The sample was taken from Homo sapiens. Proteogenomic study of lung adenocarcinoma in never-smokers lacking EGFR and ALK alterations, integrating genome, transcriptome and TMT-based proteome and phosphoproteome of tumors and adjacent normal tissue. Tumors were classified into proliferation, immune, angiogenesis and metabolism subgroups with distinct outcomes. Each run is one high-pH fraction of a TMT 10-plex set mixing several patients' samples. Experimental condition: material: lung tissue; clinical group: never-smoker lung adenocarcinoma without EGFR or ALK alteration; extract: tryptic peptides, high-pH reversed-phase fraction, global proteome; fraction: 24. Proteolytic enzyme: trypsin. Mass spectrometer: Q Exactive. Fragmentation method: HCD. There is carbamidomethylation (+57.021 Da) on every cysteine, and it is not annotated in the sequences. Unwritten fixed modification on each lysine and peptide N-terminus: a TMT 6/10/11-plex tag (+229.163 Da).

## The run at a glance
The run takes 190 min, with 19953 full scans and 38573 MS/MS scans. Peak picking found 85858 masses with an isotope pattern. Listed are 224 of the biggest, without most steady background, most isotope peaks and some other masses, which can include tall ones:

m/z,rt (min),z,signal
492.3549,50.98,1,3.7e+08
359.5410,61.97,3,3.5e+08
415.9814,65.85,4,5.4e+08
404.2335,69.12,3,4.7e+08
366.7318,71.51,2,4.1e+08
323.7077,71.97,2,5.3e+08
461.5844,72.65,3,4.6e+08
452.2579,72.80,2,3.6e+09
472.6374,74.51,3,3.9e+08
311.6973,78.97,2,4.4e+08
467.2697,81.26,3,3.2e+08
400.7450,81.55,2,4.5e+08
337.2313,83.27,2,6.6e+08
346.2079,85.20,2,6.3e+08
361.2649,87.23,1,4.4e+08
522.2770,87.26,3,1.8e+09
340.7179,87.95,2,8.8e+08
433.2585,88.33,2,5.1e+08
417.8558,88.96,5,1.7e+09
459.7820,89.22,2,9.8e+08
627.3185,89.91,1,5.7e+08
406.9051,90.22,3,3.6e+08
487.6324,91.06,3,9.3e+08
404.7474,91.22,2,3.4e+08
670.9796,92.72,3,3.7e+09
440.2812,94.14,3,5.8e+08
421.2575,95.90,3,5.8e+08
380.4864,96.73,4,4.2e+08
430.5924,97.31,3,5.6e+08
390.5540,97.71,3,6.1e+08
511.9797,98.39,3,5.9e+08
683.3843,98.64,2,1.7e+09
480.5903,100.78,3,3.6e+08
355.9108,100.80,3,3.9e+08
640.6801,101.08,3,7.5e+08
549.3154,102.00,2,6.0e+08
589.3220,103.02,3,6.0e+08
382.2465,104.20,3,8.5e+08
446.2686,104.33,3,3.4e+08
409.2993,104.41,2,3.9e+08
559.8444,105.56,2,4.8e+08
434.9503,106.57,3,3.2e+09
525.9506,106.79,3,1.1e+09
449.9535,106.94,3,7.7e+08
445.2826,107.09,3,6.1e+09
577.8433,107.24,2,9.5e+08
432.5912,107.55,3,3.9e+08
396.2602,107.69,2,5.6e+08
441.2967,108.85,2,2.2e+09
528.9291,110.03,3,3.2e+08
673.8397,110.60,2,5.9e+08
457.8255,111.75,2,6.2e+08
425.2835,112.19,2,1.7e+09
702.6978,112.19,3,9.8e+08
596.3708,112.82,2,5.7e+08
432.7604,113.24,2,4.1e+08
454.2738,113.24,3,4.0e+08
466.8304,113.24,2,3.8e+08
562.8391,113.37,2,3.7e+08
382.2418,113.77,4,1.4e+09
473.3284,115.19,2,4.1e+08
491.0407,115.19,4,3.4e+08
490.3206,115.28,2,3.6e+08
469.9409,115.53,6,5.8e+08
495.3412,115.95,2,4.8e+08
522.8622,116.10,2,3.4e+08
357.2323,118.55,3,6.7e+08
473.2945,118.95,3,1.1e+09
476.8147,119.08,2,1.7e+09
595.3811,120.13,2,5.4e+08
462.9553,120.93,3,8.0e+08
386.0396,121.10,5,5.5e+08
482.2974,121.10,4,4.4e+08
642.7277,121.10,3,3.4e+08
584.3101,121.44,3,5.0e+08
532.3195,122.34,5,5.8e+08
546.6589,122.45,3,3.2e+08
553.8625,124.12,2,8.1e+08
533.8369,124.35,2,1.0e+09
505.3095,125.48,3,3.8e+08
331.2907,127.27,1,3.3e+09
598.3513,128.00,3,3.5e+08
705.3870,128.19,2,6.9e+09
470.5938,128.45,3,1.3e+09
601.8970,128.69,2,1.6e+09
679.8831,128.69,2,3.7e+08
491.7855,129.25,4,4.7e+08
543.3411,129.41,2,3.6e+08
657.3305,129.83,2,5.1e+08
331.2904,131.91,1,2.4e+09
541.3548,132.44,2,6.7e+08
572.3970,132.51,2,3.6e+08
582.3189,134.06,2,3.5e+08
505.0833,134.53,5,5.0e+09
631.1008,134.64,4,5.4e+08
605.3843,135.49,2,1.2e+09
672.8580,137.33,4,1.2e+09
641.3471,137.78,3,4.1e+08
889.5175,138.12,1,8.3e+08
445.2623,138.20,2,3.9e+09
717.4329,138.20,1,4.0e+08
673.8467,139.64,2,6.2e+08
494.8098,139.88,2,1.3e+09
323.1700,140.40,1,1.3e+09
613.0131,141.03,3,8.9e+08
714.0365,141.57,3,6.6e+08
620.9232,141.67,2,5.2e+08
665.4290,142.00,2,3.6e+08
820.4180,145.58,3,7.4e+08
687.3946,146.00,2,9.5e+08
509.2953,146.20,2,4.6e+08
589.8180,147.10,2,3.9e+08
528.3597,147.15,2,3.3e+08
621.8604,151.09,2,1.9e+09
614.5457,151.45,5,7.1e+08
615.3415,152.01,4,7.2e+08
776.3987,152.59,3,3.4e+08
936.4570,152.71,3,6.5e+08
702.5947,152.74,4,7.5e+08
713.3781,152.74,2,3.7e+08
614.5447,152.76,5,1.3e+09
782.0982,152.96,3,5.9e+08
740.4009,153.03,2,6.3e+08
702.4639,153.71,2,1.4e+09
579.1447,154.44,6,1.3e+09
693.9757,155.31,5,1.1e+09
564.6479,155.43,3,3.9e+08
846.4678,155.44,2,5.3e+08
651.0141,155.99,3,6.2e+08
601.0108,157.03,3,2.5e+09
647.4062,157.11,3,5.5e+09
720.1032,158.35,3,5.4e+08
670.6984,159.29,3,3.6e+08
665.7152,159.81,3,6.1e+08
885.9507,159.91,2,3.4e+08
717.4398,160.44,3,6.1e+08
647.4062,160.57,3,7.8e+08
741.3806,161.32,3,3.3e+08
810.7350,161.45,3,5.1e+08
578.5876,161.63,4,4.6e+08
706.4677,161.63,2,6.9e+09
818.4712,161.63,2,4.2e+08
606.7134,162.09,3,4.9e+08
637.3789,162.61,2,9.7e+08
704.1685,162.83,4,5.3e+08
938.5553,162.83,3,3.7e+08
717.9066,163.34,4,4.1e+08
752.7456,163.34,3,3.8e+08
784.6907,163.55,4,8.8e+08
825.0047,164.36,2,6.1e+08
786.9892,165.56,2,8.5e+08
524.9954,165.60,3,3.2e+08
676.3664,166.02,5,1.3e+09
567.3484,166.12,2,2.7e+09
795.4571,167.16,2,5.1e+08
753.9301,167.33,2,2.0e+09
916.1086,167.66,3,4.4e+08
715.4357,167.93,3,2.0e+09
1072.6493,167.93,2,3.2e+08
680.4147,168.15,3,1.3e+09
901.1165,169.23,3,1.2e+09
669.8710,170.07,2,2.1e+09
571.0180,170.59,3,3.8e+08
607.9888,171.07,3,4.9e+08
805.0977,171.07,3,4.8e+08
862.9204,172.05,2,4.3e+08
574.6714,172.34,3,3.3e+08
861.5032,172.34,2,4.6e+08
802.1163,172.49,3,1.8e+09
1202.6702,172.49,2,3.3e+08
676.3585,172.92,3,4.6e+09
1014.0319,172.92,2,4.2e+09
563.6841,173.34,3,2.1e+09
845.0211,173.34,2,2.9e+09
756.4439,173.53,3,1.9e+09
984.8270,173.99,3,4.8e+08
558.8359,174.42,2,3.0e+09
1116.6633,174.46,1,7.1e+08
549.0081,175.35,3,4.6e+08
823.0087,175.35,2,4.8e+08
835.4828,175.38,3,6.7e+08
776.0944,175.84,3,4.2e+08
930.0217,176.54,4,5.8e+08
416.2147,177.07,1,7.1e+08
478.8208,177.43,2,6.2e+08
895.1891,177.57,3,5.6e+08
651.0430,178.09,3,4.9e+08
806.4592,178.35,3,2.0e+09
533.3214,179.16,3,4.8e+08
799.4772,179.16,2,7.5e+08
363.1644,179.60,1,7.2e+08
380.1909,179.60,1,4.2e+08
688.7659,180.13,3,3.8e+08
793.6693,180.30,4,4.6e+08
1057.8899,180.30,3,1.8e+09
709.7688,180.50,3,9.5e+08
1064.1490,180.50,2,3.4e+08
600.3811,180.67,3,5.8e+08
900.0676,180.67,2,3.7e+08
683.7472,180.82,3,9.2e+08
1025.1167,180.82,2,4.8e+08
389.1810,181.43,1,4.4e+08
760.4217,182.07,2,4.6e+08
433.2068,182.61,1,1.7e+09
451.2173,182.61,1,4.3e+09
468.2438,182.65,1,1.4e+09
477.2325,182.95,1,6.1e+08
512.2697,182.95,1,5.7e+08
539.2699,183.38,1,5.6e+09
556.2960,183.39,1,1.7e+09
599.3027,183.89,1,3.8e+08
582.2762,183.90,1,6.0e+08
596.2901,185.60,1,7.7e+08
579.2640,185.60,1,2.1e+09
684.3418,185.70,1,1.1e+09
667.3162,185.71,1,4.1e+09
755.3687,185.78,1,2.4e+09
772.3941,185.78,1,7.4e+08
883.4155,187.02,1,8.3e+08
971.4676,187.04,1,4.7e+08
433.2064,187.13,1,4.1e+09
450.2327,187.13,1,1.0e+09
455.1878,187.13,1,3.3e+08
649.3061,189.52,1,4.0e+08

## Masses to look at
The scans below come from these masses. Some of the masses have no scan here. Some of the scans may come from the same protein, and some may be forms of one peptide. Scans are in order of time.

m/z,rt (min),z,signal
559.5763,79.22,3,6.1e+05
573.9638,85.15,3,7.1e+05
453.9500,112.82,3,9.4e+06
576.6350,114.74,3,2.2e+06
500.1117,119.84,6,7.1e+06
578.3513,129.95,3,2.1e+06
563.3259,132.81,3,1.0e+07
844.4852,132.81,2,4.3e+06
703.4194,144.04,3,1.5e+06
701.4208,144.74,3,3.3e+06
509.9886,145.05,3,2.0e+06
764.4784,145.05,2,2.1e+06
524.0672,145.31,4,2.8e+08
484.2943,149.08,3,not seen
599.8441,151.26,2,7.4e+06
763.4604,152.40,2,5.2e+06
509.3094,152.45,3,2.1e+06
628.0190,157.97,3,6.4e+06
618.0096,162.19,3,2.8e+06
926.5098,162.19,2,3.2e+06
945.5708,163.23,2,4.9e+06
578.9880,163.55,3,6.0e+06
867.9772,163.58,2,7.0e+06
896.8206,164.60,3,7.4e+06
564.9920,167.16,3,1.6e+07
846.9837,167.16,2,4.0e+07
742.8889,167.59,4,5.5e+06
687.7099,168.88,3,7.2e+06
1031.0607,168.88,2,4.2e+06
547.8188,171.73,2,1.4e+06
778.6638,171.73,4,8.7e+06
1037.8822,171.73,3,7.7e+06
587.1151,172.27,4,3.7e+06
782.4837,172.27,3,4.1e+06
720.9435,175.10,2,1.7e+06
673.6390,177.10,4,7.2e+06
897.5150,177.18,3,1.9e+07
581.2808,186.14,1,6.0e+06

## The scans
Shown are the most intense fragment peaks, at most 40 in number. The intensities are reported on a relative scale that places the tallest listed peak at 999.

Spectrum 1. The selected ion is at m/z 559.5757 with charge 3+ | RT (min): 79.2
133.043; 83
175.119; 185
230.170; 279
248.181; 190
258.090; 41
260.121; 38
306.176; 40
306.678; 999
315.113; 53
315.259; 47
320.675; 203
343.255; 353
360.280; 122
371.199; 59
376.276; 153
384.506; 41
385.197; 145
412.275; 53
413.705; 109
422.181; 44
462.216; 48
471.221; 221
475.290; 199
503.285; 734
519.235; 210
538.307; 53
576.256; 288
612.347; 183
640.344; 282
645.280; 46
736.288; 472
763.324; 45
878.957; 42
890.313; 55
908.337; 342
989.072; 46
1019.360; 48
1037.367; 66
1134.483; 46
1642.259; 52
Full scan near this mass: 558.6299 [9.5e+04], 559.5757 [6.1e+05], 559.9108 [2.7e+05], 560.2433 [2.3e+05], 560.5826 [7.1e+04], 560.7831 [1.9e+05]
Possible sequences:
- LCHEGDCGPCSR, 0.99
Peaks accounted for: [(175.119, "y1 +R"), (422.181, "y3 +CS"), (519.235, "y4 +P"), (260.121, "y4(2+)"), (576.256, "y5 +G"), (736.288, "y6 +C"), (908.337, "y8 +GD"), (343.255, "b1 +L"), (503.285, "b2 +C"), (640.344, "b3 +H"), (320.675, "b3(2+)"), (385.197, "b4(2+) +E"), (413.705, "b5(2+) +G"), (471.221, "b6(2+) +D"), (1019.360, "y9-H2O"), (462.216, "b6-H2O(2+)"), (315.259, "a1"), (475.290, "a2"), (612.347, "a3"), (258.090, "PC internal"), (315.113, "CGP internal"), (133.043, "imm C(cam)"), (230.170, "cleaved tag")]

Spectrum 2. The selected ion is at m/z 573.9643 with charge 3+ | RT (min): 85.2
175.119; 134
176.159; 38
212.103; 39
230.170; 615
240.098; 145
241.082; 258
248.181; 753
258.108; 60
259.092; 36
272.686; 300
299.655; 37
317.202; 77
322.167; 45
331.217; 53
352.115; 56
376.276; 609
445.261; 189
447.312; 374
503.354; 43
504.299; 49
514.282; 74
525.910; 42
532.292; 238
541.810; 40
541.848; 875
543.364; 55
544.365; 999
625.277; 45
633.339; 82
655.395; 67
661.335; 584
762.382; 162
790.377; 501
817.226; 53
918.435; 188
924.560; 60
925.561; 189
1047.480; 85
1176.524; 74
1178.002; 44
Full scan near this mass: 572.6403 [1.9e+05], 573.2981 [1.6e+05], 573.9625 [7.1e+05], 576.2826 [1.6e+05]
Possible sequences:
- SQSEEQEEPAK, 0.99
Peaks accounted for: [(376.276, "y1 +K"), (447.312, "y2 +A"), (544.365, "y3 +P"), (272.686, "y3(2+)"), (317.202, "b1 +S"), (445.261, "b2 +Q"), (532.292, "b3 +S"), (661.335, "b4 +E"), (790.377, "b5 +E"), (918.435, "b6 +Q"), (1047.480, "b7 +E"), (1176.524, "b8 +E"), (655.395, "y4-H2O"), (514.282, "b3-H2O"), (504.299, "a3"), (633.339, "a4"), (762.382, "a5"), (240.098, "EQ-H2O internal"), (241.082, "EE-H2O internal"), (258.108, "EQ internal"), (259.092, "EE internal"), (230.170, "cleaved tag")]

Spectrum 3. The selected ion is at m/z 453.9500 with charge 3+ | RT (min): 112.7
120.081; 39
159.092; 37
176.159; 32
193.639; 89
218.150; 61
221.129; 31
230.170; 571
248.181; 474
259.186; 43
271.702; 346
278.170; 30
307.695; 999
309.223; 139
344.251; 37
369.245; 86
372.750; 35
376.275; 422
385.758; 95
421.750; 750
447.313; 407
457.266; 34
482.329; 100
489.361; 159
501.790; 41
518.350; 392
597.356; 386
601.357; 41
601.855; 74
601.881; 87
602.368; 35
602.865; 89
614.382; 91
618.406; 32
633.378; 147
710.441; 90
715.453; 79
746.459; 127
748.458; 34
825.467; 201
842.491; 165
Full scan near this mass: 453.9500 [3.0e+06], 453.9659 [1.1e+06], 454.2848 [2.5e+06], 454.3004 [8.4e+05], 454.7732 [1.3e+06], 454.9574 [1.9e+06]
Possible sequences:
- RLDLDAAK, 0.99
Peaks accounted for: [(376.275, "y1 +K"), (447.313, "y2 +A"), (518.350, "y3 +A"), (633.378, "y4 +D"), (746.459, "y5 +L"), (193.639, "b1(2+) +R"), (614.382, "b3 +LD"), (307.695, "b3(2+)"), (842.491, "b5 +LD"), (421.750, "b5(2+)"), (457.266, "b6(2+) +A"), (482.329, "b2-NH3"), (597.356, "b3-NH3"), (710.441, "b4-NH3"), (825.467, "b5-NH3"), (230.170, "cleaved tag")]

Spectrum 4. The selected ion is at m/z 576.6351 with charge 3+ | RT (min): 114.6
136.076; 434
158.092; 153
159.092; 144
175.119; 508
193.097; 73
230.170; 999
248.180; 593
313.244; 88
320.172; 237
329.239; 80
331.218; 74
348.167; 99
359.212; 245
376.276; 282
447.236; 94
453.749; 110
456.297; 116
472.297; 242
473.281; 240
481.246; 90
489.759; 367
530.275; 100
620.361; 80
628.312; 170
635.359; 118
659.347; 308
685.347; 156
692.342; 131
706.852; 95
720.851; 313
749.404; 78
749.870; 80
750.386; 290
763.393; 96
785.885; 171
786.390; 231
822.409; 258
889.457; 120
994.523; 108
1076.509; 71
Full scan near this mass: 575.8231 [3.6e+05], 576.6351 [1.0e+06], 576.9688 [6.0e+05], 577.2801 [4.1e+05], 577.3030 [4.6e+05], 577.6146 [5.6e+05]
Possible sequences:
- ELYDRYGEQGLR, 0.99
Peaks accounted for: [(175.119, "y1 +R"), (473.281, "y4 +QGL"), (659.347, "y6 +GE"), (822.409, "y7 +Y"), (489.759, "y8(2+) +R"), (685.347, "y11(2+) +LYD"), (359.212, "b1 +E"), (472.297, "b2 +L"), (635.359, "b3 +Y"), (750.386, "b4 +D"), (453.749, "b5(2+) +R"), (628.312, "b8(2+) +YGE"), (692.342, "b9(2+) +Q"), (720.851, "b10(2+) +G"), (158.092, "y1-NH3"), (481.246, "y8-NH3(2+)"), (1076.509, "y9-NH3"), (889.457, "b5-NH3"), (331.218, "a1"), (320.172, "RY internal"), (136.076, "imm Y"), (230.170, "cleaved tag")]

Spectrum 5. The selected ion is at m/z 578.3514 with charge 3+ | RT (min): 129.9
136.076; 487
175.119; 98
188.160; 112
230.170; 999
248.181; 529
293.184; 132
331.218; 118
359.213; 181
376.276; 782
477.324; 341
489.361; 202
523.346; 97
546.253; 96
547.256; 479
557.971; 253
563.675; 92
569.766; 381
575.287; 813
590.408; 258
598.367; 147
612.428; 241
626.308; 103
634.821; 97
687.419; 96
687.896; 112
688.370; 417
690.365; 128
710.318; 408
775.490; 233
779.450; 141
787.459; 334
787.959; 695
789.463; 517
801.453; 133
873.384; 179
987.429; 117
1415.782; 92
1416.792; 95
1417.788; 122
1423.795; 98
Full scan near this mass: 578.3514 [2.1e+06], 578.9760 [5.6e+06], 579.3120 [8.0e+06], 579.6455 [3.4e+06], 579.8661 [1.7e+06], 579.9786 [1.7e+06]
Possible sequences:
- ETDLLRGQLTK via the M+1 peak, 0.99
Peaks accounted for: [(376.276, "y1 +K"), (477.324, "y2 +T"), (590.408, "y3 +L"), (775.490, "y5 +GQ"), (687.419, "y10(2+)"), (359.213, "b1 +E"), (575.287, "b3 +TD"), (688.370, "b4 +L"), (801.453, "b5 +L"), (331.218, "a1"), (230.170, "cleaved tag")]

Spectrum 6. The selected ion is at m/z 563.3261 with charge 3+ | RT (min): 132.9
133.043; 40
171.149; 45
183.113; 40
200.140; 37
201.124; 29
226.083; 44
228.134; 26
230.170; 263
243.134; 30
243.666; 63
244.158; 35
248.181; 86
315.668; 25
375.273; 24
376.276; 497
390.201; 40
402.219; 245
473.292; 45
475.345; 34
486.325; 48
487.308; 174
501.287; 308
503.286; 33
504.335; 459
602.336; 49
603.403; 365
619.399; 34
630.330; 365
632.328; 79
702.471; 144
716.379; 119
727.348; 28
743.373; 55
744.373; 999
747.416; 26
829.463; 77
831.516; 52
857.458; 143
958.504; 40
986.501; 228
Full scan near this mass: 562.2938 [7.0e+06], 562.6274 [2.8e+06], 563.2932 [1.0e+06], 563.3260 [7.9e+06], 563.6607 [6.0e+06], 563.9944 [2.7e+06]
Possible sequences:
- GDVENIEVVQK, 0.99
Peaks accounted for: [(376.276, "y1 +K"), (504.335, "y2 +Q"), (603.403, "y3 +V"), (702.471, "y4 +V"), (831.516, "y5 +E"), (402.219, "b2 +GD"), (501.287, "b3 +V"), (630.330, "b4 +E"), (744.373, "b5 +N"), (857.458, "b6 +I"), (986.501, "b7 +E"), (486.325, "y2-H2O"), (487.308, "y2-NH3"), (244.158, "y2-NH3(2+)"), (727.348, "b5-NH3"), (473.292, "a3"), (602.336, "a4"), (716.379, "a5"), (829.463, "a6"), (958.504, "a7"), (200.140, "NI-CO internal"), (228.134, "NI internal"), (243.134, "IE internal"), (230.170, "cleaved tag")]

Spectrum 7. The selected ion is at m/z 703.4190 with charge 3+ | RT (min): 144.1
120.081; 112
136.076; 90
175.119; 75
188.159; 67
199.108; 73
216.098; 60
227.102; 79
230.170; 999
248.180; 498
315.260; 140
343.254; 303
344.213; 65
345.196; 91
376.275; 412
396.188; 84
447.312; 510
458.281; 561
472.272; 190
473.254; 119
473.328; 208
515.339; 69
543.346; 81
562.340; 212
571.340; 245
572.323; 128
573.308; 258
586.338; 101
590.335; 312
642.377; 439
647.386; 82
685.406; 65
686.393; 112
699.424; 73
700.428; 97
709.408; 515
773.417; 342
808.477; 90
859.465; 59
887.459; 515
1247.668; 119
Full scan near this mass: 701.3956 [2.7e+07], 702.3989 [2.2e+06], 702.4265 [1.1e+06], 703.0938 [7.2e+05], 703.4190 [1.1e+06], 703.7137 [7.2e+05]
Possible sequences: none found

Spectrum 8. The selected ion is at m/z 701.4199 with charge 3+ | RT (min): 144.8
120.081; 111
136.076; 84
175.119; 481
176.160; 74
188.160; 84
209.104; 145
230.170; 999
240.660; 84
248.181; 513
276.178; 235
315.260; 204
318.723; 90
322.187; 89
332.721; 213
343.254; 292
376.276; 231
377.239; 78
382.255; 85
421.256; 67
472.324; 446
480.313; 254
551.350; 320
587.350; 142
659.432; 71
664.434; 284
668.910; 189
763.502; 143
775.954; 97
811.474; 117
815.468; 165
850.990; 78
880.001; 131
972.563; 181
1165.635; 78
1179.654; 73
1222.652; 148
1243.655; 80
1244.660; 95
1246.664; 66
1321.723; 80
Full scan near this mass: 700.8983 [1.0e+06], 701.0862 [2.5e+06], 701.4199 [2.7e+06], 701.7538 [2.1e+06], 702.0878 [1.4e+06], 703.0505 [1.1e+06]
Possible sequences:
- LHALVVGPGLGRDDALLR via the M+1 peak, 0.99
Peaks accounted for: [(175.119, "y1 +R"), (472.324, "y4 +ALL"), (587.350, "y5 +D"), (775.954, "y15(2+)"), (811.474, "y16(2+) +A"), (880.001, "y17(2+) +H"), (343.254, "b1 +L"), (480.313, "b2 +H"), (240.660, "b2(2+)"), (551.350, "b3 +A"), (276.178, "b3(2+)"), (664.434, "b4 +L"), (332.721, "b4(2+)"), (763.502, "b5 +V"), (382.255, "b5(2+)"), (815.468, "b14(2+)"), (850.990, "b15(2+) +A"), (1165.635, "y11-NH3"), (1222.652, "y12-NH3"), (1321.723, "y13-NH3"), (315.260, "a1"), (209.104, "HA internal"), (322.187, "HAL internal"), (421.256, "HALV internal"), (230.170, "cleaved tag")]

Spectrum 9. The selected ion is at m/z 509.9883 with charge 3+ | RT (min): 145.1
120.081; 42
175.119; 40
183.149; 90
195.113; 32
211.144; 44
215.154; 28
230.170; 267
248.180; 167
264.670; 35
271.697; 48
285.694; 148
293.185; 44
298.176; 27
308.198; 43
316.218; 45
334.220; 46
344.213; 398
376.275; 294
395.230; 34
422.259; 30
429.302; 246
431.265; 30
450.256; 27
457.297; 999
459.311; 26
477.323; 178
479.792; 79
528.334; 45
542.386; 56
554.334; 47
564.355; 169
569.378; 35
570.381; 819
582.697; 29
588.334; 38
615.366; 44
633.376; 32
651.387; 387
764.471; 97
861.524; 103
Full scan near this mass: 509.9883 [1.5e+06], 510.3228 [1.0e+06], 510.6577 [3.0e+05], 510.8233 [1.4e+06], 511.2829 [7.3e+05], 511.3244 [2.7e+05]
Possible sequences:
- NIIPPLSSTK, 0.99
Peaks accounted for: [(376.275, "y1 +K"), (477.323, "y2 +T"), (564.355, "y3 +S"), (651.387, "y4 +S"), (764.471, "y5 +L"), (861.524, "y6 +P"), (431.265, "y6(2+)"), (479.792, "y7(2+) +P"), (344.213, "b1 +N"), (457.297, "b2 +I"), (570.381, "b3 +I"), (459.311, "y2-H2O"), (633.376, "y4-H2O"), (422.259, "y6-H2O(2+)"), (316.218, "a1"), (429.302, "a2"), (542.386, "a3"), (183.149, "IP-CO internal"), (195.113, "PP internal"), (211.144, "IP internal"), (298.176, "PLS internal"), (308.198, "IPP internal"), (395.230, "PPLS internal"), (230.170, "cleaved tag")]

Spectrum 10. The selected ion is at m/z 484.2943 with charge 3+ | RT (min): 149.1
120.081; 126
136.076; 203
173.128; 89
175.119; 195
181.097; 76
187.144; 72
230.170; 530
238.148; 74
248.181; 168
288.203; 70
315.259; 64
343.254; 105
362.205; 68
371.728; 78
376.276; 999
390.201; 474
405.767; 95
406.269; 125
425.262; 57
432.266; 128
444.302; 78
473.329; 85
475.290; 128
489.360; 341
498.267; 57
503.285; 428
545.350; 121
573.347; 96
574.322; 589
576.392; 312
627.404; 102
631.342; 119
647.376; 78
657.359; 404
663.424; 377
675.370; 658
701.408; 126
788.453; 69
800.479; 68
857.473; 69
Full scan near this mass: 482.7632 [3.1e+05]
Possible sequences:
- CLATLSSLK, 0.99
Peaks accounted for: [(376.276, "y1 +K"), (489.360, "y2 +L"), (576.392, "y3 +S"), (663.424, "y4 +S"), (390.201, "b1 +C"), (503.285, "b2 +L"), (574.322, "b3 +A"), (675.370, "b4 +T"), (788.453, "b5 +L"), (657.359, "b4-H2O"), (857.473, "b6-H2O"), (362.205, "a1"), (475.290, "a2"), (647.376, "a4"), (230.170, "cleaved tag")]

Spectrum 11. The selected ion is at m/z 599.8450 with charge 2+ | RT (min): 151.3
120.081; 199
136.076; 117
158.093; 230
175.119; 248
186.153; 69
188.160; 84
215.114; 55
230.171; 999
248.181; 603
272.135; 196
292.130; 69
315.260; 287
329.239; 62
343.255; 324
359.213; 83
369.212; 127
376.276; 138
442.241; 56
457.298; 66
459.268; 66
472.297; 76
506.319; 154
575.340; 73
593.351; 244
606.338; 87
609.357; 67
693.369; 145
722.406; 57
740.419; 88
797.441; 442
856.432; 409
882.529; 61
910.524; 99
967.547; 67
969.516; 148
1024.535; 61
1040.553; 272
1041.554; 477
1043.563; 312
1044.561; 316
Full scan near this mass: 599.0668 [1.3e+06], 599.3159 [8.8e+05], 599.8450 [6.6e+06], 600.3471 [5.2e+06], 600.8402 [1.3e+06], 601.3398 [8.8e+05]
Possible sequences:
- IYSFGLGGR, 0.99
Peaks accounted for: [(175.119, "y1 +R"), (459.268, "y5"), (606.338, "y6 +F"), (693.369, "y7 +S"), (856.432, "y8 +Y"), (343.255, "b1 +I"), (506.319, "b2 +Y"), (593.351, "b3 +S"), (740.419, "b4 +F"), (797.441, "b5 +G"), (910.524, "b6 +L"), (967.547, "b7 +G"), (158.093, "y1-NH3"), (215.114, "y2-NH3"), (272.135, "y3-NH3"), (442.241, "y5-NH3"), (575.340, "b3-H2O"), (722.406, "b4-H2O"), (315.260, "a1"), (882.529, "a6"), (292.130, "SFG internal"), (120.081, "imm F"), (136.076, "imm Y"), (230.171, "cleaved tag")]

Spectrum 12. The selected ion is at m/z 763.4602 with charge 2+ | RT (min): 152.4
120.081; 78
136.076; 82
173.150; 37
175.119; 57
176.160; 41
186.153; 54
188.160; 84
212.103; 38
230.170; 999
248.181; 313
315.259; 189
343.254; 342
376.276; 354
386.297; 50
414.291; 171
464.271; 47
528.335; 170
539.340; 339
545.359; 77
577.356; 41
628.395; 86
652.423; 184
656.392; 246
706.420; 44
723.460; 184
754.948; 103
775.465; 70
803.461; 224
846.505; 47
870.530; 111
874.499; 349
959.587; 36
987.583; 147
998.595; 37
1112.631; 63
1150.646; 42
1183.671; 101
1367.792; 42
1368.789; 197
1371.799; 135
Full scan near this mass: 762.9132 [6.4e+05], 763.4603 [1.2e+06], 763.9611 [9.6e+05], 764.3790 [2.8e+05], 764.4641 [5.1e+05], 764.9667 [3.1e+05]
Possible sequences:
- LANQFAIYK, 0.99
Peaks accounted for: [(376.276, "y1 +K"), (539.340, "y2 +Y"), (652.423, "y3 +I"), (723.460, "y4 +A"), (870.530, "y5 +F"), (998.595, "y6 +Q"), (1112.631, "y7 +N"), (1183.671, "y8 +A"), (343.254, "b1 +L"), (414.291, "b2 +A"), (528.335, "b3 +N"), (656.392, "b4 +Q"), (803.461, "b5 +F"), (874.499, "b6 +A"), (987.583, "b7 +I"), (1150.646, "b8 +Y"), (315.259, "a1"), (386.297, "a2"), (628.395, "a4"), (775.465, "a5"), (846.505, "a6"), (959.587, "a7"), (754.948, "parent-NH3(2+)"), (120.081, "imm F"), (136.076, "imm Y"), (230.170, "cleaved tag")]

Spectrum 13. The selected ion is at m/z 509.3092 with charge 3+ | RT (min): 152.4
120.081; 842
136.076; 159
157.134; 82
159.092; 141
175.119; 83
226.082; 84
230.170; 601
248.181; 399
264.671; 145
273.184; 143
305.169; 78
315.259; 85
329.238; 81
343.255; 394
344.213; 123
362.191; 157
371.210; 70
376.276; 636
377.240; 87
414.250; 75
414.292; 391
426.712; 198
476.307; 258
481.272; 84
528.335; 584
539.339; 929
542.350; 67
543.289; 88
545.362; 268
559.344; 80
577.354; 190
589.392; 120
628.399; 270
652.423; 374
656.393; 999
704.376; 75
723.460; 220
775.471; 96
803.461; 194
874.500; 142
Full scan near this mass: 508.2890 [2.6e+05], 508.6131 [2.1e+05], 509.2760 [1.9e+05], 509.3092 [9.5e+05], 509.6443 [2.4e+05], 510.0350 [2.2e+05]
Same neutral mass as scan 12, at another charge and at about the same time. Shared peaks include scan 12's b3, b4, b5, b6, y1, y2, y3 and y4.
Possible sequences:
- LANQFAIYK, 0.99
Peaks accounted for: [(376.276, "y1 +K"), (539.339, "y2 +Y"), (652.423, "y3 +I"), (723.460, "y4 +A"), (343.255, "b1 +L"), (414.292, "b2 +A"), (528.335, "b3 +N"), (656.393, "b4 +Q"), (803.461, "b5 +F"), (874.500, "b6 +A"), (315.259, "a1"), (628.399, "a4"), (775.471, "a5"), (120.081, "imm F"), (136.076, "imm Y"), (230.170, "cleaved tag")]

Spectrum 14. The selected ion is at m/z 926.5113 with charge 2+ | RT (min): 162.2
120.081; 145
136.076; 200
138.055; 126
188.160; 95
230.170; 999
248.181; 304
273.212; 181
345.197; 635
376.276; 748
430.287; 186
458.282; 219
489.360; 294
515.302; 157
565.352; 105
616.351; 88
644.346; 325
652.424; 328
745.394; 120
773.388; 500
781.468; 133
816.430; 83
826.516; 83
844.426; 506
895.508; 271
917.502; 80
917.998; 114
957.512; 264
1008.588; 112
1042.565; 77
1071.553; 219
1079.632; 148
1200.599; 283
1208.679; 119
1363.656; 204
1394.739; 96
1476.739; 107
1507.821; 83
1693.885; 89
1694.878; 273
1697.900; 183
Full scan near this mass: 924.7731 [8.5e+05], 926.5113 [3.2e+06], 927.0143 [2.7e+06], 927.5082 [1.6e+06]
Possible sequences:
- DLGEEALNEYLK, 0.99
Peaks accounted for: [(376.276, "y1 +K"), (489.360, "y2 +L"), (652.424, "y3 +Y"), (781.468, "y4 +E"), (895.508, "y5 +N"), (1008.588, "y6 +L"), (1079.632, "y7 +A"), (1208.679, "y8 +E"), (1394.739, "y10 +GE"), (1507.821, "y11 +L"), (345.197, "b1 +D"), (458.282, "b2 +L"), (515.302, "b3 +G"), (644.346, "b4 +E"), (773.388, "b5 +E"), (844.426, "b6 +A"), (957.512, "b7 +L"), (1071.553, "b8 +N"), (1200.599, "b9 +E"), (1363.656, "b10 +Y"), (1476.739, "b11 +L"), (430.287, "a2"), (616.351, "a4"), (745.394, "a5"), (816.430, "a6"), (917.502, "parent-H2O(2+)"), (917.998, "parent-NH3(2+)"), (136.076, "imm Y"), (230.170, "cleaved tag")]

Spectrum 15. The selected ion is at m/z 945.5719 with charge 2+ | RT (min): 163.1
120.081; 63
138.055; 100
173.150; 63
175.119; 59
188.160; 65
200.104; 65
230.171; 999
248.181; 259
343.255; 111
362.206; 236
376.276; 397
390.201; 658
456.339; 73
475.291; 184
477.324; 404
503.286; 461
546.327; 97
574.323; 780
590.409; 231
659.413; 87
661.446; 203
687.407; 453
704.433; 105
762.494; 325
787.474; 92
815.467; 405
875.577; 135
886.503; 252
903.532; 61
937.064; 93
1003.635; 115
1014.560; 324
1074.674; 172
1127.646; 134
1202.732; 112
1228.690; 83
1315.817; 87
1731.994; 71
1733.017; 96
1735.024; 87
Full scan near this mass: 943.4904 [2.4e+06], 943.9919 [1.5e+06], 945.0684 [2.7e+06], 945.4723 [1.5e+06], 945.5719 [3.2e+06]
Possible sequences:
- CLALQAQITALTK via the M+1 peak, 0.99
Peaks accounted for: [(376.276, "y1 +K"), (477.324, "y2 +T"), (590.409, "y3 +L"), (661.446, "y4 +A"), (762.494, "y5 +T"), (875.577, "y6 +I"), (1003.635, "y7 +Q"), (1074.674, "y8 +A"), (1202.732, "y9 +Q"), (1315.817, "y10 +L"), (390.201, "b1 +C"), (503.286, "b2 +L"), (574.323, "b3 +A"), (687.407, "b4 +L"), (815.467, "b5 +Q"), (886.503, "b6 +A"), (1014.560, "b7 +Q"), (1127.646, "b8 +I"), (1228.690, "b9 +T"), (362.206, "a1"), (475.291, "a2"), (546.327, "a3"), (659.413, "a4"), (787.474, "a5"), (200.104, "QA internal"), (230.171, "cleaved tag")]

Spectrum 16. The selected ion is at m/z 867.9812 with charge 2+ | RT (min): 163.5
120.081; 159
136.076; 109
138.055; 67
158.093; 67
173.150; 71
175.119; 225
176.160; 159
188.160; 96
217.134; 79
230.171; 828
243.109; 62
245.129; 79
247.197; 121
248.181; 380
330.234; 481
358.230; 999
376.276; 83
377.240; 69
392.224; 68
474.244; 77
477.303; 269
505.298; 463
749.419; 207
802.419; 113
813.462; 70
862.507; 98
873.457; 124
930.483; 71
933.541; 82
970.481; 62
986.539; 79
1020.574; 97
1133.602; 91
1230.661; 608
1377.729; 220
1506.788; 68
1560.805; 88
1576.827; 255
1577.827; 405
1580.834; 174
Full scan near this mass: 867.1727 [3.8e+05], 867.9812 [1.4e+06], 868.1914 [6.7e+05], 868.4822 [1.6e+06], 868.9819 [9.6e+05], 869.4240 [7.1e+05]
Possible sequences:
- QFPFLASIQNQGR, 0.99
Peaks accounted for: [(175.119, "y1 +R"), (474.244, "y4 +NQG"), (802.419, "y7 +SIQ"), (873.457, "y8 +A"), (986.539, "y9 +L"), (1133.602, "y10 +F"), (1230.661, "y11 +P"), (1377.729, "y12 +F"), (358.230, "b1 +Q"), (505.298, "b2 +F"), (749.419, "b4 +PF"), (862.507, "b5 +L"), (933.541, "b6 +A"), (1020.574, "b7 +S"), (158.093, "y1-NH3"), (330.234, "a1"), (477.303, "a2"), (217.134, "FP-CO internal"), (243.109, "QN internal"), (245.129, "FP internal"), (120.081, "imm F"), (230.171, "cleaved tag")]

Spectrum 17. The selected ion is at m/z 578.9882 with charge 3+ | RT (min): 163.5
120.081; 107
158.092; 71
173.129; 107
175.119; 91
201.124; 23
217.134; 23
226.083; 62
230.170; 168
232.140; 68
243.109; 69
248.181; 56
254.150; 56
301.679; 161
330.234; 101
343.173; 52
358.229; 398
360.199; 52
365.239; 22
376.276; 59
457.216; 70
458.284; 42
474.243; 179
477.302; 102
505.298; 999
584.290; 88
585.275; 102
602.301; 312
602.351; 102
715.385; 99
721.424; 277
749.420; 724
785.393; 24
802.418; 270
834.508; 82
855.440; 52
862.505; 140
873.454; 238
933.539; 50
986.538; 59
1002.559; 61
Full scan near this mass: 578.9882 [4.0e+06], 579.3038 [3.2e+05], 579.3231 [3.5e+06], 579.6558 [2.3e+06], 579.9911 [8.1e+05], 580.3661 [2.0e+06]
Same neutral mass as scan 16, at another charge and at about the same time. Shared peaks include scan 16's b4, b5, b6, y1, y4, y7, y8 and y9.
Possible sequences:
- QFPFLASIQNQGR, 0.99
Peaks accounted for: [(175.119, "y1 +R"), (232.140, "y2 +G"), (360.199, "y3 +Q"), (474.243, "y4 +N"), (602.301, "y5 +Q"), (715.385, "y6 +I"), (802.418, "y7 +S"), (873.454, "y8 +A"), (986.538, "y9 +L"), (358.229, "b1 +Q"), (505.298, "b2 +F"), (602.351, "b3 +P"), (749.420, "b4 +F"), (862.505, "b5 +L"), (933.539, "b6 +A"), (158.092, "y1-NH3"), (343.173, "y3-NH3"), (457.216, "y4-NH3"), (585.275, "y5-NH3"), (785.393, "y7-NH3"), (855.440, "y8-H2O"), (1002.559, "b7-H2O"), (330.234, "a1"), (477.302, "a2"), (721.424, "a4"), (834.508, "a5"), (173.129, "SI-CO internal"), (201.124, "SI internal"), (243.109, "QN internal"), (120.081, "imm F"), (230.170, "cleaved tag")]

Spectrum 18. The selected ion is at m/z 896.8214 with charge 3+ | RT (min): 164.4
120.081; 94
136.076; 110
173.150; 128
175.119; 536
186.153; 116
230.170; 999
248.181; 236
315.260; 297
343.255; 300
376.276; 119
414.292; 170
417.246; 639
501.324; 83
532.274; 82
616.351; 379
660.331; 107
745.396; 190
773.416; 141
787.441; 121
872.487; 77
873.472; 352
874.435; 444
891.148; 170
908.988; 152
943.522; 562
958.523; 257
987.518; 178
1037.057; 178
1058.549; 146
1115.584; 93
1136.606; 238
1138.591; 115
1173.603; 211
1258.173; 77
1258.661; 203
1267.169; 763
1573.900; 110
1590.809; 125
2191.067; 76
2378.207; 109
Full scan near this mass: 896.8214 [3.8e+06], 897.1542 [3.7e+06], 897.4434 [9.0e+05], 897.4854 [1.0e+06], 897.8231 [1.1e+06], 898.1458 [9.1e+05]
Possible sequences:
- IASDEEIQGTKDAVIQDLER, 0.99
Peaks accounted for: [(175.119, "y1 +R"), (417.246, "y3 +LE"), (532.274, "y4 +D"), (660.331, "y5 +Q"), (773.416, "y6 +I"), (872.487, "y7 +V"), (943.522, "y8 +A"), (1058.549, "y9 +D"), (787.441, "y12(2+) +GTK"), (1037.057, "y16(2+)"), (1173.603, "y19(2+) +ASD"), (343.255, "b1 +I"), (414.292, "b2 +A"), (501.324, "b3 +S"), (616.351, "b4 +D"), (745.396, "b5 +E"), (874.435, "b6 +E"), (987.518, "b7 +I"), (1115.584, "b8 +Q"), (873.472, "b12(2+)"), (908.988, "b13(2+) +A"), (958.523, "b14(2+) +V"), (1136.606, "b17(2+) +IQD"), (315.260, "a1"), (891.148, "parent-NH3(3+)"), (230.170, "cleaved tag")]

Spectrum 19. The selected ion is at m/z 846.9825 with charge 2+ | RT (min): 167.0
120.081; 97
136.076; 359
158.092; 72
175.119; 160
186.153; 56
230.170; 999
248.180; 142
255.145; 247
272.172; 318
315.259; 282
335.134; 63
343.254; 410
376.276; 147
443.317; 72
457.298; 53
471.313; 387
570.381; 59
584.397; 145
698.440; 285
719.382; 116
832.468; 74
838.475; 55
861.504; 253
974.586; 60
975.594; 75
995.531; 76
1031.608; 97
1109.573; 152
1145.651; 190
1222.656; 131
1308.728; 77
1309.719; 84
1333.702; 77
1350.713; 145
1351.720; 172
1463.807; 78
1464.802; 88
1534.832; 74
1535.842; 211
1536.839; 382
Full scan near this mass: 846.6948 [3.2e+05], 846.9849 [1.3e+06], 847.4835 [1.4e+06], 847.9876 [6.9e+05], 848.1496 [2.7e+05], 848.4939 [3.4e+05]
Possible sequences:
- LQLNYLGNYIPR, 0.99
Peaks accounted for: [(175.119, "y1 +R"), (272.172, "y2 +P"), (719.382, "y6"), (832.468, "y7 +L"), (995.531, "y8 +Y"), (1109.573, "y9 +N"), (1222.656, "y10 +L"), (1350.713, "y11 +Q"), (343.254, "b1 +L"), (471.313, "b2 +Q"), (584.397, "b3 +L"), (698.440, "b4 +N"), (861.504, "b5 +Y"), (974.586, "b6 +L"), (1031.608, "b7 +G"), (1145.651, "b8 +N"), (158.092, "y1-NH3"), (255.145, "y2-NH3"), (315.259, "a1"), (443.317, "a2"), (838.475, "parent-NH3(2+)"), (335.134, "GNY internal"), (136.076, "imm Y"), (230.170, "cleaved tag"), (1351.720, "y11 13C")]

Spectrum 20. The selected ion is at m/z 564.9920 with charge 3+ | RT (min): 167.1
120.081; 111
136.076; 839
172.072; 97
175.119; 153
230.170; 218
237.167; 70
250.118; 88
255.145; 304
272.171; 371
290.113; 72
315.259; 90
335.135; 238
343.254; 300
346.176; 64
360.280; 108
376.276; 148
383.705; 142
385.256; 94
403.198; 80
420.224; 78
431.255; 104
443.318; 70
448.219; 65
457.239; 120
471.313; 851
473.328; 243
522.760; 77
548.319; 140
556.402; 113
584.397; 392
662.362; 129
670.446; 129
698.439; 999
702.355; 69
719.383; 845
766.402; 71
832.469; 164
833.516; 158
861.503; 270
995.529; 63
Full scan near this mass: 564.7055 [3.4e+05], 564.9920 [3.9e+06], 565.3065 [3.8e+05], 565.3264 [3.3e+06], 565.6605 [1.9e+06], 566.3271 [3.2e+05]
Same neutral mass as scan 19, in a different charge state and at about the same time. Shared peaks include that scan's b3, b4, b5, y1, y2, y6, y7 and y8.
Possible sequences:
- LQLNYLGNYIPR, 0.99
Peaks accounted for: [(175.119, "y1 +R"), (272.171, "y2 +P"), (385.256, "y3 +I"), (548.319, "y4 +Y"), (662.362, "y5 +N"), (719.383, "y6 +G"), (832.469, "y7 +L"), (995.529, "y8 +Y"), (343.254, "b1 +L"), (471.313, "b2 +Q"), (584.397, "b3 +L"), (698.439, "b4 +N"), (861.503, "b5 +Y"), (255.145, "y2-NH3"), (702.355, "y6-NH3"), (315.259, "a1"), (443.318, "a2"), (556.402, "a3"), (670.446, "a4"), (172.072, "GN internal"), (335.135, "GNY internal"), (448.219, "NYLG internal"), (136.076, "imm Y"), (230.170, "cleaved tag")]

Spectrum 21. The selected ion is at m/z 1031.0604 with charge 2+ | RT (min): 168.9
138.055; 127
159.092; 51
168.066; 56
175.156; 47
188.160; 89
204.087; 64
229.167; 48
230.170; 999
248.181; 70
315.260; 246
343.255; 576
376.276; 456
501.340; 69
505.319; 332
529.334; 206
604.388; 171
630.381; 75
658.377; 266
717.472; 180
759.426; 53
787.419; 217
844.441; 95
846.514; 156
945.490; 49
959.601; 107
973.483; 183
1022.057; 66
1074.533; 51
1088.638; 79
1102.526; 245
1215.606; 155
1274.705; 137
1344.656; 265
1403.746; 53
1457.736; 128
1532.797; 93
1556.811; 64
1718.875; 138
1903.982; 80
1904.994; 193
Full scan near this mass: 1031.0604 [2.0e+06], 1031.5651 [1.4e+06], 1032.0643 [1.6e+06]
Possible sequences:
- LWEEGEELELVEK, 0.99
Peaks accounted for: [(376.276, "y1 +K"), (505.319, "y2 +E"), (604.388, "y3 +V"), (717.472, "y4 +L"), (846.514, "y5 +E"), (959.601, "y6 +L"), (1088.638, "y7 +E"), (1274.705, "y9 +GE"), (1403.746, "y10 +E"), (1532.797, "y11 +E"), (1718.875, "y12 +W"), (343.255, "b1 +L"), (529.334, "b2 +W"), (658.377, "b3 +E"), (787.419, "b4 +E"), (844.441, "b5 +G"), (973.483, "b6 +E"), (1102.526, "b7 +E"), (1215.606, "b8 +L"), (1344.656, "b9 +E"), (1457.736, "b10 +L"), (1556.811, "b11 +V"), (315.260, "a1"), (501.340, "a2"), (630.381, "a3"), (759.426, "a4"), (945.490, "a6"), (1074.533, "a7"), (1022.057, "parent-H2O(2+)"), (159.092, "imm W"), (230.170, "cleaved tag")]

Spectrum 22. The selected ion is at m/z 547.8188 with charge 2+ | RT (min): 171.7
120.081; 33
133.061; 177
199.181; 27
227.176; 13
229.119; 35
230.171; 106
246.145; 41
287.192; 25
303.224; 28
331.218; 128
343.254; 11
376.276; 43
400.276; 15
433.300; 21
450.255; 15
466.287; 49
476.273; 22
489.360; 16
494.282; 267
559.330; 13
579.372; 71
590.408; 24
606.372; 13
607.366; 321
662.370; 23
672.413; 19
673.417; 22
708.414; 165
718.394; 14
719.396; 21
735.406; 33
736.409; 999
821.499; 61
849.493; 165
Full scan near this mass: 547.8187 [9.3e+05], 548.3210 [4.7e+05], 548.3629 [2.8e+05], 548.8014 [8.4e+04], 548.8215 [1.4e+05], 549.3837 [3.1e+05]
Possible sequences:
- TYLELLN, 0.99
Peaks accounted for: [(133.061, "y1 +N"), (246.145, "y2 +L"), (331.218, "b1 +T"), (494.282, "b2 +Y"), (607.366, "b3 +L"), (736.409, "b4 +E"), (849.493, "b5 +L"), (229.119, "y2-NH3"), (476.273, "b2-H2O"), (718.394, "b4-H2O"), (303.224, "a1"), (466.287, "a2"), (579.372, "a3"), (708.414, "a4"), (821.499, "a5"), (199.181, "LL-CO internal"), (227.176, "LL internal"), (230.171, "cleaved tag")]

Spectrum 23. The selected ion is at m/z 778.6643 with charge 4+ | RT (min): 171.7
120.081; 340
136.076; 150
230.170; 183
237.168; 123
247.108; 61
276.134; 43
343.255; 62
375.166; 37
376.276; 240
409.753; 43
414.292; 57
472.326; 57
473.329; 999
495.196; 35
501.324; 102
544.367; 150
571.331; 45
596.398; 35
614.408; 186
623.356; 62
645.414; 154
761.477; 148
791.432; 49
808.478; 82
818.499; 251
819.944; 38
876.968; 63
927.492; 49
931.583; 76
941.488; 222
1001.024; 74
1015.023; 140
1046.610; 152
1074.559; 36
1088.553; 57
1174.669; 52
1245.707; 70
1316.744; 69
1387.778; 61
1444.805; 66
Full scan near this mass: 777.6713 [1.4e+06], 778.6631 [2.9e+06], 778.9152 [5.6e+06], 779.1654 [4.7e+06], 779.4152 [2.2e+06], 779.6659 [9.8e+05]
Possible sequences:
- LASLFGLDQAAAGHGNEFFQYTAPK, 0.99
Peaks accounted for: [(376.276, "y1 +K"), (473.329, "y2 +P"), (237.168, "y2(2+)"), (544.367, "y3 +A"), (645.414, "y4 +T"), (808.478, "y5 +Y"), (343.255, "b1 +L"), (414.292, "b2 +A"), (501.324, "b3 +S"), (614.408, "b4 +L"), (761.477, "b5 +F"), (818.499, "b6 +G"), (931.583, "b7 +L"), (1046.610, "b8 +D"), (1174.669, "b9 +Q"), (1245.707, "b10 +A"), (1316.744, "b11 +A"), (1387.778, "b12 +A"), (1444.805, "b13 +G"), (791.432, "b14(2+) +H"), (819.944, "b15(2+) +G"), (876.968, "b16(2+) +N"), (941.488, "b17(2+) +E"), (1015.023, "b18(2+) +F"), (1088.553, "b19(2+) +F"), (596.398, "b4-H2O"), (276.134, "FQ internal"), (120.081, "imm F"), (136.076, "imm Y"), (230.170, "cleaved tag")]

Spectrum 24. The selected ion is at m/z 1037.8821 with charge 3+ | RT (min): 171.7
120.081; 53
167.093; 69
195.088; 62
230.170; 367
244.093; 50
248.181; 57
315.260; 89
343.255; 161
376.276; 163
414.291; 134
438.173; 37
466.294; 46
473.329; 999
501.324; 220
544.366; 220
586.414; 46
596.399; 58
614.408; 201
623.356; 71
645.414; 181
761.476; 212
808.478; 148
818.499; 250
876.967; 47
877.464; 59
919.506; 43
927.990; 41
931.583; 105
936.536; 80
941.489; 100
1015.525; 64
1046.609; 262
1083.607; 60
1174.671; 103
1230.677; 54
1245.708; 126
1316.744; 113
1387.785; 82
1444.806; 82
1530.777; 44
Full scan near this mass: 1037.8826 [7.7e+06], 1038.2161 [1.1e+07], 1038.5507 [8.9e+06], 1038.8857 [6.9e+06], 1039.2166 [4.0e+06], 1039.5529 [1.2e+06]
Same neutral mass as scan 23, in a different charge state and at about the same time. Recurring here: scan 23's b13, b16(2+), b17(2+), y1, y2, y3, y4 and y5.
Possible sequences:
- LASLFGLDQAAAGHGNEFFQYTAPK, 0.99
Peaks accounted for: [(376.276, "y1 +K"), (473.329, "y2 +P"), (544.366, "y3 +A"), (645.414, "y4 +T"), (808.478, "y5 +Y"), (936.536, "y6 +Q"), (1083.607, "y7 +F"), (1230.677, "y8 +F"), (1530.777, "y11 +GNE"), (343.255, "b1 +L"), (414.291, "b2 +A"), (501.324, "b3 +S"), (614.408, "b4 +L"), (761.476, "b5 +F"), (818.499, "b6 +G"), (931.583, "b7 +L"), (1046.609, "b8 +D"), (1174.671, "b9 +Q"), (1245.708, "b10 +A"), (1316.744, "b11 +A"), (1387.785, "b12 +A"), (1444.806, "b13 +G"), (876.967, "b16(2+) +HGN"), (941.489, "b17(2+) +E"), (919.506, "y6-NH3"), (596.399, "b4-H2O"), (315.260, "a1"), (586.414, "a4"), (167.093, "GH-CO internal"), (195.088, "GH internal"), (244.093, "DQ internal"), (438.173, "HGNE internal"), (120.081, "imm F"), (230.170, "cleaved tag"), (877.464, "b16(2+) 13C")]

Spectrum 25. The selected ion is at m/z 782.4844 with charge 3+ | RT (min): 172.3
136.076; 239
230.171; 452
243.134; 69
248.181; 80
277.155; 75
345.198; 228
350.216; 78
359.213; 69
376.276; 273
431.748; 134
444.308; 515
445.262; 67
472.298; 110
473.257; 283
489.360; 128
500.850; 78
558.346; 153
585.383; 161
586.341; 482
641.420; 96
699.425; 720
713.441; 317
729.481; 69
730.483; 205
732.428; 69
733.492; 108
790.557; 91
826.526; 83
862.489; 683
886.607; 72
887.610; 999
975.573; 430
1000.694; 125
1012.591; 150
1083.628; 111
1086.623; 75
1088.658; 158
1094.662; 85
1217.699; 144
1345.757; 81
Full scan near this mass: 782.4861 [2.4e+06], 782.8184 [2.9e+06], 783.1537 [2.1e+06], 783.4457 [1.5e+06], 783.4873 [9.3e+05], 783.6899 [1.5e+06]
Possible sequences:
- DQLIYLLEQLPGKK, 0.99
Peaks accounted for: [(376.276, "y1 +K"), (790.557, "y3 +GK"), (887.610, "y4 +P"), (444.308, "y4(2+)"), (1000.694, "y5 +L"), (500.850, "y5(2+)"), (345.198, "b1 +D"), (473.257, "b2 +Q"), (586.341, "b3 +L"), (699.425, "b4 +I"), (862.489, "b5 +Y"), (975.573, "b6 +L"), (1088.658, "b7 +L"), (1217.699, "b8 +E"), (1345.757, "b9 +Q"), (445.262, "a2"), (558.346, "a3"), (243.134, "LE internal"), (277.155, "IY internal"), (136.076, "imm Y"), (230.171, "cleaved tag")]

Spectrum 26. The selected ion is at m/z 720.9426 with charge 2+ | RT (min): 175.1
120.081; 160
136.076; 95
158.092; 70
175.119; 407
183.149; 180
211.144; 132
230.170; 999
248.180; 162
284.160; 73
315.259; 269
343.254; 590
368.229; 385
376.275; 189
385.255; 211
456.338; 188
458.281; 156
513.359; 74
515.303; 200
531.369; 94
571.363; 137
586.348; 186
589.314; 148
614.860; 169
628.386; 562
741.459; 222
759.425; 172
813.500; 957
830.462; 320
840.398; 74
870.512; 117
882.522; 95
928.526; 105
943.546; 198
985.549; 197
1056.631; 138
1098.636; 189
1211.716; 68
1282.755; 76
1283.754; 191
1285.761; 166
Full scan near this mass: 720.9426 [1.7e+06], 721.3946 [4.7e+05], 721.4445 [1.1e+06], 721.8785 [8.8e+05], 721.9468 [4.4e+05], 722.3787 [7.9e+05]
Possible sequences:
- LIGN(deam)MALLPIR, 0.99
Peaks accounted for: [(175.119, "y1 +R"), (385.255, "y3 +PI"), (813.500, "y7"), (928.526, "y8 +N(deam)"), (985.549, "y9 +G"), (1098.636, "y10 +I"), (343.254, "b1 +L"), (456.338, "b2 +I"), (513.359, "b3 +G"), (628.386, "b4 +N(deam)"), (759.425, "b5 +M"), (830.462, "b6 +A"), (943.546, "b7 +L"), (1056.631, "b8 +L"), (158.092, "y1-NH3"), (368.229, "y3-NH3"), (315.259, "a1"), (183.149, "LP-CO internal"), (211.144, "LP internal"), (230.170, "cleaved tag")]

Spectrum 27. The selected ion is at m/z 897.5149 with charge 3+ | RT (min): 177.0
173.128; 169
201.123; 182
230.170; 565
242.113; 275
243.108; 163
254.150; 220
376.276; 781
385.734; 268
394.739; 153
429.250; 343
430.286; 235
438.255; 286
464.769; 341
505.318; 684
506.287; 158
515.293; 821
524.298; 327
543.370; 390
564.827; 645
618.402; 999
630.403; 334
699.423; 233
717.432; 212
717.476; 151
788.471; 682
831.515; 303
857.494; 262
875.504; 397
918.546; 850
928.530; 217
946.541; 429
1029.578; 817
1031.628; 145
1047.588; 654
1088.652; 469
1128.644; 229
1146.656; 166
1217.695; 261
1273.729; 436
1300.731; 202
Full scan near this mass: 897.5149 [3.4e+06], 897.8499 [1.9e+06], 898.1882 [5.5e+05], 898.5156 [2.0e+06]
Possible sequences:
- SILSSASATVATVGQGISNVIEK, 0.99
Peaks accounted for: [(376.276, "y1 +K"), (505.318, "y2 +E"), (618.402, "y3 +I"), (717.476, "y4 +V"), (831.515, "y5 +N"), (918.546, "y6 +S"), (1031.628, "y7 +I"), (1088.652, "y8 +G"), (1273.729, "y10 +GQ"), (430.286, "b2 +SI"), (543.370, "b3 +L"), (630.403, "b4 +S"), (717.432, "b5 +S"), (788.471, "b6 +A"), (875.504, "b7 +S"), (946.541, "b8 +A"), (1047.588, "b9 +T"), (1146.656, "b10 +V"), (1217.695, "b11 +A"), (699.423, "b5-H2O"), (857.494, "b7-H2O"), (928.530, "b8-H2O"), (1029.578, "b9-H2O"), (1128.644, "b10-H2O"), (1300.731, "b12-H2O"), (173.128, "LS-CO internal"), (201.123, "LS internal"), (243.108, "GQG internal"), (230.170, "cleaved tag")]

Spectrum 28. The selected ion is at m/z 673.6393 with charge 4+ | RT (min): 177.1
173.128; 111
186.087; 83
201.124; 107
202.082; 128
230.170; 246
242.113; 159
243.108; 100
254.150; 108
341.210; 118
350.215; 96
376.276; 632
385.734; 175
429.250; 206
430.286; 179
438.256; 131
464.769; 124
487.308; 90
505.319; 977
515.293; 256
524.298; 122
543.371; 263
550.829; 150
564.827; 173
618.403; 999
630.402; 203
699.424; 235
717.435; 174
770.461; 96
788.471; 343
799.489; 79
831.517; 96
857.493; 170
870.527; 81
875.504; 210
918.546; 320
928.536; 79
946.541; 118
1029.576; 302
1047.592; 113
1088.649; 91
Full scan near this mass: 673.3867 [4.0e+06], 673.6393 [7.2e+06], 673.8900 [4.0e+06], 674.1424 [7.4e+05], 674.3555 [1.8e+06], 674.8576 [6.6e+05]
Possible sequences:
- SILSSASATVATVGQGISNVIEK via the M+1 peak, 0.99
Peaks accounted for: [(376.276, "y1 +K"), (505.319, "y2 +E"), (618.403, "y3 +I"), (831.517, "y5 +NV"), (918.546, "y6 +S"), (1088.649, "y8 +GI"), (430.286, "b2 +SI"), (543.371, "b3 +L"), (630.402, "b4 +S"), (717.435, "b5 +S"), (788.471, "b6 +A"), (875.504, "b7 +S"), (946.541, "b8 +A"), (1047.592, "b9 +T"), (487.308, "y2-H2O"), (699.424, "b5-H2O"), (770.461, "b6-H2O"), (857.493, "b7-H2O"), (928.536, "b8-H2O"), (1029.576, "b9-H2O"), (173.128, "LS-CO internal"), (186.087, "GQ internal"), (201.124, "LS internal"), (202.082, "SN internal"), (243.108, "GQG internal"), (230.170, "cleaved tag")]

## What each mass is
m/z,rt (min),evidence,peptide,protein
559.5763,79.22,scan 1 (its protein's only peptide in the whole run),LCHEGDCGPCSR,NFX1 (rests on one peptide)
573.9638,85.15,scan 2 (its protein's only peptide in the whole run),SQSEEQEEPAK,PNPLA8 (rests on one peptide)
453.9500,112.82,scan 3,RLDLDAAK,SH3GLB1
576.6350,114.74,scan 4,ELYDRYGEQGLR,DNAJA2
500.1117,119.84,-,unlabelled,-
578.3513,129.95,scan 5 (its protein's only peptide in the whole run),ETDLLRGQLTK via the M+1 peak,FKBP15 (rests on one peptide)
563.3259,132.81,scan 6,GDVENIEVVQK,LRPPRC
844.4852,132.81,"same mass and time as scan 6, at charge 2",GDVENIEVVQK,LRPPRC
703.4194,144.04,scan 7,unlabelled,-
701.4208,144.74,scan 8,LHALVVGPGLGRDDALLR via the M+1 peak,NAXD
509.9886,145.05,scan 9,NIIPPLSSTK,NAXD
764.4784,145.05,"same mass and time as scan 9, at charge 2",NIIPPLSSTK,NAXD
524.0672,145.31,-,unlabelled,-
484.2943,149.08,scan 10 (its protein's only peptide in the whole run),CLATLSSLK,TEP1 (rests on one peptide)
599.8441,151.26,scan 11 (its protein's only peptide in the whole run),IYSFGLGGR,SORT1 (rests on one peptide)
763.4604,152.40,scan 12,LANQFAIYK,LRPPRC
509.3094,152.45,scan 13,LANQFAIYK,LRPPRC
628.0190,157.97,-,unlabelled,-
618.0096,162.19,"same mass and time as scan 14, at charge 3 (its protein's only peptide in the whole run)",DLGEEALNEYLK,ALDH1L2 (rests on one peptide)
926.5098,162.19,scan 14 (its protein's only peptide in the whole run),DLGEEALNEYLK,ALDH1L2 (rests on one peptide)
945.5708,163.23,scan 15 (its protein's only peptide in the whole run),CLALQAQITALTK via the M+1 peak,FKBP15 (rests on one peptide)
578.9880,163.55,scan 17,QFPFLASIQNQGR,AZU1
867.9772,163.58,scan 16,QFPFLASIQNQGR,AZU1
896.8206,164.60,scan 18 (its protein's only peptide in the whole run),IASDEEIQGTKDAVIQDLER,PALLD (rests on one peptide)
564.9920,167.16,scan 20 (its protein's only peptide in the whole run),LQLNYLGNYIPR,PLOD1 (rests on one peptide)
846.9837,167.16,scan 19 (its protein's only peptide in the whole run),LQLNYLGNYIPR,PLOD1 (rests on one peptide)
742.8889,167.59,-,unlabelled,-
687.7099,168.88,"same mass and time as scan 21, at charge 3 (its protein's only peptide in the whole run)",LWEEGEELELVEK,PLAUR (rests on one peptide)
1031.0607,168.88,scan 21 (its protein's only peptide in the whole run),LWEEGEELELVEK,PLAUR (rests on one peptide)
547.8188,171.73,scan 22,TYLELLN,SH3GLB1
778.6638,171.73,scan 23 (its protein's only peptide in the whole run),LASLFGLDQAAAGHGNEFFQYTAPK,FKBP15 (rests on one peptide)
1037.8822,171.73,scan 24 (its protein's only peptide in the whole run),LASLFGLDQAAAGHGNEFFQYTAPK,FKBP15 (rests on one peptide)
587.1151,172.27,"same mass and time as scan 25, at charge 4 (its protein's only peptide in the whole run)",DQLIYLLEQLPGKK,VPS33B (rests on one peptide)
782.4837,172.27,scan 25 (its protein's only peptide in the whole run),DQLIYLLEQLPGKK,VPS33B (rests on one peptide)
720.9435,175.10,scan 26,LIGN(deam)MALLPIR,ARPC3
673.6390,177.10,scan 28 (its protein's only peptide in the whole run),SILSSASATVATVGQGISNVIEK via the M+1 peak,FAM114A2 (rests on one peptide)
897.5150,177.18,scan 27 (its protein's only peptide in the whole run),SILSSASATVATVGQGISNVIEK,FAM114A2 (rests on one peptide)
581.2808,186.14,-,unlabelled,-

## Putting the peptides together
- Scans 3 and 22: 2 peptides of Endophilin-B1 (SH3GLB1, Q9Y371). These scans cover residues 169-176 and 359-365 of its 365 residues.
- Scans 5, 15, 23 and 24: 3 peptides of FK506-binding protein 15 (FKBP15, Q5T1M5). These scans cover residues 21-45, 679-689 and 845-857 of its 1219 residues.
- Scans 6, 12 and 13: 2 peptides of Leucine-rich PPR motif-containing protein, mitochondrial (LRPPRC, P42704). These scans cover residues 1153-1163 and 1244-1252 of its 1394 residues.
- Scans 8 and 9: 2 peptides of ATP-dependent (S)-NAD(P)H-hydrate dehydratase (NAXD, Q8IW45). These scans cover residues 59-68 and 145-162 of its 347 residues.